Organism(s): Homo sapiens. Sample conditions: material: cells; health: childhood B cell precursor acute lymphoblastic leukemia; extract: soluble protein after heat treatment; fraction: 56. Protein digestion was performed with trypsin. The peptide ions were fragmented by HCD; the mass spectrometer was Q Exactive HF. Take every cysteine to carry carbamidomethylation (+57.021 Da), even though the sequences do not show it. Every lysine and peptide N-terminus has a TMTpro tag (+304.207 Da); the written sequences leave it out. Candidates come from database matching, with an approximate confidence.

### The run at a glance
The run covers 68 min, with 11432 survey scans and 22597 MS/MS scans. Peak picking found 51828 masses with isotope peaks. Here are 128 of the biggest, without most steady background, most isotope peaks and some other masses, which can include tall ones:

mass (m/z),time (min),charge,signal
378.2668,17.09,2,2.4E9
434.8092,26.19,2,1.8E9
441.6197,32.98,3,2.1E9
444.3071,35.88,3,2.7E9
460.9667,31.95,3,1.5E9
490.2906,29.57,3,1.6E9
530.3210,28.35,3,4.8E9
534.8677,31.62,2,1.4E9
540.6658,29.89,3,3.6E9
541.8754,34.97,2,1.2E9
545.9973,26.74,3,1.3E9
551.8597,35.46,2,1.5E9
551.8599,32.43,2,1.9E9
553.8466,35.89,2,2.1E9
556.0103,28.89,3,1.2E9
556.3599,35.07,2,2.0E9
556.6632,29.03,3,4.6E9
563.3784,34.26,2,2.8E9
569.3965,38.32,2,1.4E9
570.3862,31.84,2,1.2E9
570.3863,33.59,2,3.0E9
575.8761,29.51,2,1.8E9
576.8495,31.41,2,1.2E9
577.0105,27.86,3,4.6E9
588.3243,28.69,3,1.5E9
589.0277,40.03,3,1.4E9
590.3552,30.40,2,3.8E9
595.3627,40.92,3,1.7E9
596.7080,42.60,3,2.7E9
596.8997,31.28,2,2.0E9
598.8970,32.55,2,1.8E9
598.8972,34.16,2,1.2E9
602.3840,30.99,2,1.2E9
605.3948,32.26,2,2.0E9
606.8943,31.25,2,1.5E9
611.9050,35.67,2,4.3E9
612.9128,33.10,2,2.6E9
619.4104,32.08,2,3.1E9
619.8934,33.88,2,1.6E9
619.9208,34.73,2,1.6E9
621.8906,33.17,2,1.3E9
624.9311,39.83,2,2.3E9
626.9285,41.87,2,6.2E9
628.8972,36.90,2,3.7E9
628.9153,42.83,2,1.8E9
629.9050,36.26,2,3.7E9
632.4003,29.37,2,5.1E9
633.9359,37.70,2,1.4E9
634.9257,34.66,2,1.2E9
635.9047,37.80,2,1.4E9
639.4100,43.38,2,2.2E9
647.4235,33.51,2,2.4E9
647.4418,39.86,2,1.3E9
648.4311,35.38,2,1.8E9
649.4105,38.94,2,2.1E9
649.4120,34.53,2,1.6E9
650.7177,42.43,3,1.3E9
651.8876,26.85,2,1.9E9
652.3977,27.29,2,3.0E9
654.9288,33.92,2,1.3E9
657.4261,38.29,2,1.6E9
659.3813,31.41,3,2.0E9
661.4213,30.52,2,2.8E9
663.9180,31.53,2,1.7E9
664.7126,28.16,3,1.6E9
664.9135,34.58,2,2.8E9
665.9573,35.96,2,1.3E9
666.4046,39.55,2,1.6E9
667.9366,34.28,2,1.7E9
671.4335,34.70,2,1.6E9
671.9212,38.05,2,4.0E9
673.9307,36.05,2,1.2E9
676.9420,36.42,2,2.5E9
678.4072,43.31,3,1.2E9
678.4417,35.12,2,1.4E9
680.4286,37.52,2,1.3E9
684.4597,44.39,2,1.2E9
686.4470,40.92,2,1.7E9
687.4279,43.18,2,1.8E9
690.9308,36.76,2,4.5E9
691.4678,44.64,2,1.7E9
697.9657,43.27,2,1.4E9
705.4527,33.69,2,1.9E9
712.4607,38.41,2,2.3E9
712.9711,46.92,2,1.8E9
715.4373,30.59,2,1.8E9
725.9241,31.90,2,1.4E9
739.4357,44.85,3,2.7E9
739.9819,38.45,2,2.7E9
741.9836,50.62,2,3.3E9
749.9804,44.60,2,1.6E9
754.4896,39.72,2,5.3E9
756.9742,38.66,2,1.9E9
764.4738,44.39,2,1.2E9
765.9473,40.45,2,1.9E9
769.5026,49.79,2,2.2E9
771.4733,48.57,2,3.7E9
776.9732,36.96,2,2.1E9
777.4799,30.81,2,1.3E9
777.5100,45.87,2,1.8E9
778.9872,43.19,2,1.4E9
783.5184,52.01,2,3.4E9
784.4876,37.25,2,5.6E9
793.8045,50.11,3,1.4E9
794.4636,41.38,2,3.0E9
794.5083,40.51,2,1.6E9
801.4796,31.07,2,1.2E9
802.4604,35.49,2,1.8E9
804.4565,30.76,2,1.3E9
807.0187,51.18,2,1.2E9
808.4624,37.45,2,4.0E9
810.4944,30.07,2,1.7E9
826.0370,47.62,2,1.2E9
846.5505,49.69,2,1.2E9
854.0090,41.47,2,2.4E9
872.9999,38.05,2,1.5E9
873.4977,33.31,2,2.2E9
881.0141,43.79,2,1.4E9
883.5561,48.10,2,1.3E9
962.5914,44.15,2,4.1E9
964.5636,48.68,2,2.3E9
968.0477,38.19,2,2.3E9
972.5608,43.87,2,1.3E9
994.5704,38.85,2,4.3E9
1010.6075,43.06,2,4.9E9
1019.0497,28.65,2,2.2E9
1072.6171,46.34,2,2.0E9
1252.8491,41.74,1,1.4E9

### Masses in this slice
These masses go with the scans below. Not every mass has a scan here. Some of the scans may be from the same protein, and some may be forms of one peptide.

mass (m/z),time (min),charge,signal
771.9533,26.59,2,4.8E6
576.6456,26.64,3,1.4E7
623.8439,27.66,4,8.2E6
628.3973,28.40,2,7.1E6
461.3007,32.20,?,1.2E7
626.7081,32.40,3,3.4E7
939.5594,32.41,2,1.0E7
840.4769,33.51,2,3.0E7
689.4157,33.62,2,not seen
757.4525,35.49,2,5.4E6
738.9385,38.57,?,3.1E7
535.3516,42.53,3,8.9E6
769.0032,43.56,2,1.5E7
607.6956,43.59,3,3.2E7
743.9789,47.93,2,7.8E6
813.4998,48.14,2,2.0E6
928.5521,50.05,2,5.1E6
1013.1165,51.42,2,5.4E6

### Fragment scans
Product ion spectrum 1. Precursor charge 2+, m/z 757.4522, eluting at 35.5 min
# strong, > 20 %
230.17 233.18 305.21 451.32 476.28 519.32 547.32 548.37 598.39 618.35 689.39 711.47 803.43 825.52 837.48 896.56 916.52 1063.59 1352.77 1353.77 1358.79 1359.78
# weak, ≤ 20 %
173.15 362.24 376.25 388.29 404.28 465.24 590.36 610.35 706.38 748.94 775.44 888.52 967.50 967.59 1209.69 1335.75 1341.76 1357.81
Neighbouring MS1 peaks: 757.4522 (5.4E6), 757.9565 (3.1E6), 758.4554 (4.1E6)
ID: GNAAANIFK [very high]
Source protein: Baculoviral IAP repeat-containing protein 2 (BIRC2, Q13490)
What each peak is:
  451.32 y1
  803.43 b6
  598.39 y2
  618.35 b4
  916.52 b7
  689.39 b5
  305.21 intact tag
  547.32 b3
  476.28 b2
  1063.59 b8
  896.56 y5
  711.47 y3
  825.52 y4
  519.32 a3
  362.24 b1
  888.52 a7
  967.59 y6
  748.94 p-NH3^2+
  590.36 a4
  775.44 a6

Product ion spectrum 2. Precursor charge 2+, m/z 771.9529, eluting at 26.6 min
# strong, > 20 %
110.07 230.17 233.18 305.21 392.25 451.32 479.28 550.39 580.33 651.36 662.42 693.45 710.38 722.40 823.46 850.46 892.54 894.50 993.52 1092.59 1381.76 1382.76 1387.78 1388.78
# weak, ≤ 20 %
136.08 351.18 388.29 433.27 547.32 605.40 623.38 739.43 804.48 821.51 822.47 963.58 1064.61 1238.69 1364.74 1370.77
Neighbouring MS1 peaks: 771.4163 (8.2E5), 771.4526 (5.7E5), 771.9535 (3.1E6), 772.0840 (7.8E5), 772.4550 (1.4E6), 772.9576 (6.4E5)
ID: SSTAAQE(me)VK [high]
Source protein: Protein RCC2 (RCC2, Q9P258)
What each peak is:
  451.32 y1
  850.46 b6
  993.52 b7
  651.36 b4
  722.40 b5
  305.21 intact tag
  550.39 y2
  1092.59 b8
  693.45 y3
  392.25 b1
  580.33 b3
  892.54 y5
  479.28 b2
  821.51 y4
  963.58 y6
  822.47 a6
  804.48 y4-NH3

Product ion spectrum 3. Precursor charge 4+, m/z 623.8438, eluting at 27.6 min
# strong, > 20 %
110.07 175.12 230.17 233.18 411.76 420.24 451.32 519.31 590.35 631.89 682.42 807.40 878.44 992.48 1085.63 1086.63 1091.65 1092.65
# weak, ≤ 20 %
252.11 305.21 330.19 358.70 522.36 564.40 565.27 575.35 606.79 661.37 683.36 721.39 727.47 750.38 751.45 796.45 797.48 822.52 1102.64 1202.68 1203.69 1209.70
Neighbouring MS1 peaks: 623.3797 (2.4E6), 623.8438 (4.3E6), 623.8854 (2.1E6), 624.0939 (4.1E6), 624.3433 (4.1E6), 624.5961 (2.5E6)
ID: DVACGANHTLVLDSQKR [very high]
Source protein: Protein RCC2 (RCC2, Q9P258)
What each peak is:
  110.07 Imm-H
  411.76 y4^2+
  519.31 b2
  590.35 b3
  682.42 y9^2+
  992.48 b7
  420.24 b1
  631.89 y8^2+
  807.40 b5
  878.44 b6
  175.12 y1
  305.21 intact tag
  565.27 b8^2+
  606.79 b9-H2O^2+
  575.35 y7^2+
  750.38 b4
  252.11 int. NH
  822.52 y4

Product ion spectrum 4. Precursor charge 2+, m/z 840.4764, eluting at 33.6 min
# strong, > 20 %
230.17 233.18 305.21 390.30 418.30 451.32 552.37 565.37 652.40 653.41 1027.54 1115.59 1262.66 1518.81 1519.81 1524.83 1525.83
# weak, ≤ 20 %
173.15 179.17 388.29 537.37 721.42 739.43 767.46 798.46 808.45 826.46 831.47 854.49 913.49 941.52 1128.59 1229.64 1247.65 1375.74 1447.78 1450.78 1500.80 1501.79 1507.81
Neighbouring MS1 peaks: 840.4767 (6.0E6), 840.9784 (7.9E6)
ID: LFSSSSNTTK [very high]
Source protein: C-Jun-amino-terminal kinase-interacting protein 4 (SPAG9, O60271)
What each peak is:
  418.30 b1
  451.32 y1
  305.21 intact tag
  390.30 a1
  565.37 b2
  552.37 y2
  1262.66 y9
  653.41 y3
  652.40 b3
  1115.59 y8
  1027.54 b7
  854.49 y5
  941.52 y6
  767.46 y4
  739.43 b4
  826.46 b5
  1128.59 b8
  1229.64 b9
  913.49 b6
  537.37 a2
  831.47 p-H2O^2+
  721.42 b4-H2O
  798.46 a5
  808.45 b5-H2O

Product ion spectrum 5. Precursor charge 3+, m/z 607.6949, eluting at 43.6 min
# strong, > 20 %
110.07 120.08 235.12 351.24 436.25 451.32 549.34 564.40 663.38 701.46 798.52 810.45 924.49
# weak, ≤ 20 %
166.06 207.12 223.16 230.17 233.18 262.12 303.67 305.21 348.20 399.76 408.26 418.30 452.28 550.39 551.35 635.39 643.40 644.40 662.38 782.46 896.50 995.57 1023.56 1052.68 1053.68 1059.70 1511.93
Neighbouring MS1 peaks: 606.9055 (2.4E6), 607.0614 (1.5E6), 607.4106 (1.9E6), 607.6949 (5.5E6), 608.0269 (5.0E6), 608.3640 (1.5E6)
ID: MLNFNVPHIK [very high]
Source protein: Sec1 family domain-containing protein 1 (SCFD1, Q8WVM8)
What each peak is:
  451.32 y1
  663.38 b3
  564.40 y2
  235.12 int. PH
  120.08 Imm-F
  924.49 b5
  798.52 y4
  436.25 b1
  810.45 b4
  549.34 b2
  701.46 y3
  351.24 y3^2+
  110.07 Imm-H
  207.12 int. PH-CO
  305.21 intact tag
  1023.56 b6
  399.76 y4^2+
  782.46 a4
  262.12 int. NF
  896.50 a5
  995.57 a6
  408.26 a1
  348.20 int. PHI
  635.39 a3

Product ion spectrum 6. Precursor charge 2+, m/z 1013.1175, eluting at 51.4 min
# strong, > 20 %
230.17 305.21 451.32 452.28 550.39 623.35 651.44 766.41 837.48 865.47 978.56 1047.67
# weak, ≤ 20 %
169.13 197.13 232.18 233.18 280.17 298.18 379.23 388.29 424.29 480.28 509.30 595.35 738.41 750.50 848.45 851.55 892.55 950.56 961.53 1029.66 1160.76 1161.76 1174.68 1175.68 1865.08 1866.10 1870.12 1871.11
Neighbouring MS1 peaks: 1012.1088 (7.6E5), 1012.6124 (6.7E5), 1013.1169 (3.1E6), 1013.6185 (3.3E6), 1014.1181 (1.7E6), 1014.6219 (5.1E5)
ID: FGQDIISPLLSVK [high]
Source protein: Sec1 family domain-containing protein 1 (SCFD1, Q8WVM8)
What each peak is:
  865.47 b5
  978.56 b6
  451.32 y1
  1047.67 y7
  452.28 b1
  550.39 y2
  837.48 a5
  305.21 intact tag
  424.29 a1
  750.50 y4
  280.17 int. ISP-H2O
  1161.76 y8 M+1
  298.18 int. ISP
  509.30 b2
  1160.76 y8
  1029.66 y7-H2O
  848.45 b5-NH3
  961.53 b6-NH3

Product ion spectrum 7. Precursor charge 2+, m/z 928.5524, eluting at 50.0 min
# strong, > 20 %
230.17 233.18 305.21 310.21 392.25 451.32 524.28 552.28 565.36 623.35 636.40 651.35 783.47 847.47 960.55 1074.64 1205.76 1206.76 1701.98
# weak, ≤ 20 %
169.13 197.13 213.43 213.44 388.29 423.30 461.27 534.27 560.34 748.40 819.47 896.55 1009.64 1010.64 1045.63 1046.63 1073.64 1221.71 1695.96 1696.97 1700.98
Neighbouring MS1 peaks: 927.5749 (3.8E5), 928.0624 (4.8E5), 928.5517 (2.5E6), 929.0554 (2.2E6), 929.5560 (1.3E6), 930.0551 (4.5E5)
ID: SCVPVLIFANK [very high]
Source protein: ADP-ribosylation factor-like protein 3 (ARL3, P36405)
What each peak is:
  651.35 b3
  552.28 b2
  623.35 a3
  451.32 y1
  565.36 y2
  783.47 y4
  960.55 b6
  847.47 b5
  392.25 b1
  305.21 intact tag
  636.40 y3
  1205.76 y8
  524.28 a2
  310.21 int. PVL
  896.55 y5
  1073.64 b7
  1010.64 y6 M+1
  1009.64 y6
  197.13 int. VP
  819.47 a5
  534.27 b2-H2O
  169.13 int. VP-CO
  423.30 int. PVLI
  748.40 b4

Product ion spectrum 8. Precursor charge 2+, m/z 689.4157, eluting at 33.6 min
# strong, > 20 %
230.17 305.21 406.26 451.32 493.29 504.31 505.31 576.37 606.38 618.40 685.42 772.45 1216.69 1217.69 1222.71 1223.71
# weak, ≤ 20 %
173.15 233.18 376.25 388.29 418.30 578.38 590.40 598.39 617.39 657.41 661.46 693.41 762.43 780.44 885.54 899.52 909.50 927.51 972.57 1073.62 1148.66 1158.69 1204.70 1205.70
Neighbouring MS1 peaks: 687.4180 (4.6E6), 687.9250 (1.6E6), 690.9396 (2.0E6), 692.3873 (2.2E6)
ID: TSISSFK [high]; TSLSSFK [very low]
Source protein: Plastin-1 (PLS1, Q14651) (or a close relative)
What each peak is (top candidate):
  451.32 y1
  772.45 y4
  305.21 intact tag
  406.26 b1
  493.29 b2
  606.38 b3
  685.42 y3
  693.41 b4
  598.39 y2
  780.44 b5
  972.57 y6
  578.38 a3
  927.51 b6
  762.43 b5-H2O
  885.54 y5
  899.52 a6
  909.50 b6-H2O

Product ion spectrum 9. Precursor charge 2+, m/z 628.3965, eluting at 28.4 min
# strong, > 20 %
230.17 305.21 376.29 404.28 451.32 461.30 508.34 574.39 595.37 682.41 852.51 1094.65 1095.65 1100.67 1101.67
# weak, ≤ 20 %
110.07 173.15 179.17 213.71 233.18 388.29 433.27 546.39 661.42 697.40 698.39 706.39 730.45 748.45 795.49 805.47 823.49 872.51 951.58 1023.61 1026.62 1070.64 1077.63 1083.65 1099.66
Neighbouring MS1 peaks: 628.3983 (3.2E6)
ID: VGISSGK [very high]
Source protein: CCA tRNA nucleotidyltransferase 1, mitochondrial (TRNT1, Q96Q11)
What each peak is:
  404.28 b1
  852.51 y6
  682.41 y4
  305.21 intact tag
  461.30 b2
  376.29 a1
  574.39 b3
  451.32 y1
  508.34 y2
  595.37 y3
  661.42 b4
  546.39 a3
  748.45 b5
  795.49 y5
  730.45 b5-H2O

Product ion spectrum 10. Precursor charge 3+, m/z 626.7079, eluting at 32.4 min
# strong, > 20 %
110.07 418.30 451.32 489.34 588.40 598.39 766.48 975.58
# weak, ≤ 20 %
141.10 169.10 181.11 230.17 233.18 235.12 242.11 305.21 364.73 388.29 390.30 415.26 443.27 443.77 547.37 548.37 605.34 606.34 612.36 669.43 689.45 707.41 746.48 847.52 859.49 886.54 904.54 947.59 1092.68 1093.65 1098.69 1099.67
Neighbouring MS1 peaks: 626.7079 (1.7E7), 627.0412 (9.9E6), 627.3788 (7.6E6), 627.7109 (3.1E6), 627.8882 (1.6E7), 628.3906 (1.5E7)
ID: IAVTGTGAHPAFK [very high]
Source protein: Glutathione peroxidase 7 (GPX7, Q96SL4)
What each peak is:
  110.07 Imm-H
  766.48 y4
  975.58 b8
  588.40 b3
  598.39 y2
  451.32 y1
  418.30 b1
  489.34 b2
  904.54 b7
  669.43 y3
  689.45 b4
  305.21 intact tag
  141.10 int. PA-CO
  169.10 int. PA
  947.59 a8
  390.30 a1
  746.48 b5
  847.52 b6
  886.54 b7-H2O
  235.12 int. HP
  605.34 b10^2+

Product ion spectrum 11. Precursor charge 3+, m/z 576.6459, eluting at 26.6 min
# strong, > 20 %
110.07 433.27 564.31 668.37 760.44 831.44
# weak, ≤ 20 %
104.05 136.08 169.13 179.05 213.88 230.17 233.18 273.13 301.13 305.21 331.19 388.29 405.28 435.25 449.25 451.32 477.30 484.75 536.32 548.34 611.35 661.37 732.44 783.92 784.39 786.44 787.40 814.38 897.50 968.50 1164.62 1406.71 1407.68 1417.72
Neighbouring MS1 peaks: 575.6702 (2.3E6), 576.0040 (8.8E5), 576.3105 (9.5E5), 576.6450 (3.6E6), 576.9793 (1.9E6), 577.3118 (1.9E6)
ID: QMPVHYGCK [very high]
Source protein: 2-oxoisovalerate dehydrogenase subunit alpha, mitochondrial (BCKDHA, P12694)
What each peak is:
  110.07 Imm-H
  760.44 b4
  564.31 b2
  433.27 b1
  668.37 y3
  831.44 y4
  732.44 a4
  451.32 y1
  305.21 intact tag
  661.37 b3
  449.25 b5^2+
  611.35 y2
  273.13 int. HY-CO
  301.13 int. HY
  484.75 y5^2+
  136.08 Imm-Y
  104.05 Imm-M
  536.32 a2
  968.50 y5
  405.28 a1
  897.50 b5
  1164.62 y7

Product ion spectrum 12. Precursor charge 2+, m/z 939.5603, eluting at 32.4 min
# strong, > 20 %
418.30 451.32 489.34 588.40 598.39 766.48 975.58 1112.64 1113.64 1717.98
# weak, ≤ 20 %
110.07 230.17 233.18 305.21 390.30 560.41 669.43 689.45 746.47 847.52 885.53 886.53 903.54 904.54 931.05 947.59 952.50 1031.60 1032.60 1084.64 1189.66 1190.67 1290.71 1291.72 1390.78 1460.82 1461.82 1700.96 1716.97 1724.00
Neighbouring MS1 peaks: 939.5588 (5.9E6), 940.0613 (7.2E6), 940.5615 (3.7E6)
Same neutral mass as scan 10, at another charge and at about the same time. Shared peaks include that scan's b5, b6, b7, b8, y1, y2, y3 and y4.
ID: IAVTGTGAHPAFK [very high]
Source protein: Glutathione peroxidase 7 (GPX7, Q96SL4)
What each peak is:
  766.48 y4
  418.30 b1
  489.34 b2
  588.40 b3
  975.58 b8
  1113.64 b9 M+1
  1112.64 b9
  451.32 y1
  598.39 y2
  390.30 a1
  904.54 b7
  305.21 intact tag
  1084.64 a9
  689.45 b4
  1291.72 y10 M+1
  110.07 Imm-H
  669.43 y3
  903.54 y5
  886.53 b7-H2O
  847.52 b6
  1290.71 y10
  1190.67 y9 M+1
  1460.82 y12
  1189.66 y9
  1032.60 y7 M+1
  746.47 b5
  560.41 a3
  931.05 p-NH3^2+
  1031.60 y7
  947.59 a8

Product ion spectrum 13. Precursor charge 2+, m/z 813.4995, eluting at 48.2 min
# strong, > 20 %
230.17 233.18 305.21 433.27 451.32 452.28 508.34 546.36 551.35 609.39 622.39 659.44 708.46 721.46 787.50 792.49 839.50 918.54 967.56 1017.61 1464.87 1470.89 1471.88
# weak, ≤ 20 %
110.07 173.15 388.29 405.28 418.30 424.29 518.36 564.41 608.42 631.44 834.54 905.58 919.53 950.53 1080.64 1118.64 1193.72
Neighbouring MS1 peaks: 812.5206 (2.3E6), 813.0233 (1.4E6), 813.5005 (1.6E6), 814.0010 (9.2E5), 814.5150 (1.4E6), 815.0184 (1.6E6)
ID: QLLQMVTGK [very high]
Source protein: Sentrin-specific protease 1 (SENP1, Q9P0U3)
What each peak is:
  433.27 b1
  451.32 y1
  546.36 b2
  787.50 b4
  609.39 y3
  659.44 b3
  305.21 intact tag
  918.54 b5
  508.34 y2
  708.46 y4
  1017.61 b6
  839.50 y5
  967.56 y6
  405.28 a1
  1080.64 y7
  518.36 a2
  1193.72 y8
  950.53 y6-NH3
Probable second peptide in the scan: FVAVLGGNIK (2+), giving b2 551.35, y2 564.41, b3 622.39, b4 721.46, y5 792.49, b5 834.54, y6 905.58

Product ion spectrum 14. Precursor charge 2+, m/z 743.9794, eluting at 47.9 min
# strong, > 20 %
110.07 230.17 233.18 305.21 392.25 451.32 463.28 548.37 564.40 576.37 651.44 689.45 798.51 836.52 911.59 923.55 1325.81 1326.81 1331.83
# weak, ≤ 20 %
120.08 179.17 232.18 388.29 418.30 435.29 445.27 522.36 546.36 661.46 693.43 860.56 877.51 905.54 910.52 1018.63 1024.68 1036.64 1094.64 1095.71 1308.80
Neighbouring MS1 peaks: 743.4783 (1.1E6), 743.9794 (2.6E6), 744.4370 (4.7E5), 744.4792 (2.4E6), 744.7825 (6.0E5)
ID: SAIIFSIK [high]
What each peak is:
  576.37 b3
  451.32 y1
  689.45 b4
  463.28 b2
  798.51 y4
  651.44 y3
  836.52 b5
  392.25 b1
  923.55 b6
  305.21 intact tag
  911.59 y5
  564.40 y2
  548.37 a3
  1018.63 b7-H2O
  905.54 b6-H2O
  435.29 a2
  1036.64 b7
  120.08 Imm-F
  445.27 b2-H2O
  661.46 a4
  1095.71 y7

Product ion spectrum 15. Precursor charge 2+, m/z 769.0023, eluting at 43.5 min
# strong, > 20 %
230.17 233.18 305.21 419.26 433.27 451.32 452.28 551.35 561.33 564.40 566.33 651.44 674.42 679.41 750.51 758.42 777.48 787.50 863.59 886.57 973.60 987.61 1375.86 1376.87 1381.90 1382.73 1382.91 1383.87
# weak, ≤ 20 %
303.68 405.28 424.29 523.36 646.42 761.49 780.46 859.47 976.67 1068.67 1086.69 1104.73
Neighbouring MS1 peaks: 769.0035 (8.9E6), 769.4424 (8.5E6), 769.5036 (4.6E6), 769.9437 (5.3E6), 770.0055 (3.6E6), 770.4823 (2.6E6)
ID: QQLLVSLK [very high]
Source protein: Anaphase-promoting complex subunit 2 (ANAPC2, Q9UJX6)
What each peak is:
  651.44 y3
  787.50 b4
  451.32 y1
  674.42 b3
  886.57 b5
  561.33 b2
  433.27 b1
  750.51 y4
  305.21 intact tag
  863.59 y5
  564.40 y2
  973.60 b6
  1068.67 b7-H2O
  646.42 a3
  405.28 a1
  976.67 y6
  1086.69 b7
  1104.73 y7
Probable second peptide in the scan: NFITCFK (2+), giving b2 566.33, b3 679.41, y3 758.42, b4 780.46, y4 859.47

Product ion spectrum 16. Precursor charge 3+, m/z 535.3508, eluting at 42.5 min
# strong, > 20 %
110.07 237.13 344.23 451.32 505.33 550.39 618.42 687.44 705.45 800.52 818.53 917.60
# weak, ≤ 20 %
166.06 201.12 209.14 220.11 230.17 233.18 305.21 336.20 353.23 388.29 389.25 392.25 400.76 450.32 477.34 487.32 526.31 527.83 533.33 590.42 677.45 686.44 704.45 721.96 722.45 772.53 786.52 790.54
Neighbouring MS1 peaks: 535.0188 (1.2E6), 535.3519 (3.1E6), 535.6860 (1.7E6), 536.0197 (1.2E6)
ID: SILSIVHVK [very high]
Source protein: C-Jun-amino-terminal kinase-interacting protein 4 (SPAG9, O60271)
What each peak is:
  110.07 Imm-H
  451.32 y1
  705.45 b4
  687.44 y3
  550.39 y2
  818.53 b5
  618.42 b3
  917.60 b6
  505.33 b2
  800.52 b5-H2O
  344.23 y3^2+
  237.13 int. VH
  209.14 int. VH-CO
  392.25 b1
  786.52 y4
  790.54 a5
  305.21 intact tag
  527.83 b7^2+
  477.34 a2
  677.45 a4
  201.12 int. LS
  487.32 b2-H2O
  590.42 a3
  336.20 int. VHV

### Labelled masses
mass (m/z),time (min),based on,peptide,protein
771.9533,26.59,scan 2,SSTAAQE(me)VK,RCC2
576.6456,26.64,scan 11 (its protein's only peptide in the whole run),QMPVHYGCK,BCKDHA (rests on one peptide)
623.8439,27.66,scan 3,DVACGANHTLVLDSQKR,RCC2
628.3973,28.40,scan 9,VGISSGK,TRNT1
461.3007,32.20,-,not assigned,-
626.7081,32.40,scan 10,IAVTGTGAHPAFK,GPX7
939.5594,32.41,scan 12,IAVTGTGAHPAFK,GPX7
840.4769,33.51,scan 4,LFSSSSNTTK,SPAG9
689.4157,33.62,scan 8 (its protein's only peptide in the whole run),TSISSFK,PLS1 (or a close relative) (rests on one peptide)
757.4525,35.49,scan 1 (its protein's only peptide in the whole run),GNAAANIFK,BIRC2 (rests on one peptide)
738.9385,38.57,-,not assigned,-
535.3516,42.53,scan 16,SILSIVHVK,SPAG9
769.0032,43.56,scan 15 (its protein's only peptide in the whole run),QQLLVSLK,ANAPC2 (rests on one peptide)
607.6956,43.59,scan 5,MLNFNVPHIK,SCFD1
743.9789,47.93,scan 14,SAIIFSIK,-
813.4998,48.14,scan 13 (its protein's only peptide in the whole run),QLLQMVTGK,SENP1 (rests on one peptide)
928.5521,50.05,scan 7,SCVPVLIFANK,ARL3
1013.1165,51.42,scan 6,FGQDIISPLLSVK,SCFD1

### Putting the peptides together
- Scans 2 and 3: 2 peptides of Protein RCC2 (RCC2, Q9P258). These scans cover residues 334-350 and 471-479 of its 522 residues.
- Scans 4 and 16: 2 peptides of C-Jun-amino-terminal kinase-interacting protein 4 (SPAG9, O60271). These scans cover residues 559-568 and 1002-1010 of its 1321 residues.
- Scans 5 and 6: 2 peptides of Sec1 family domain-containing protein 1 (SCFD1, Q8WVM8). These scans cover residues 26-35 and 51-63 of its 642 residues.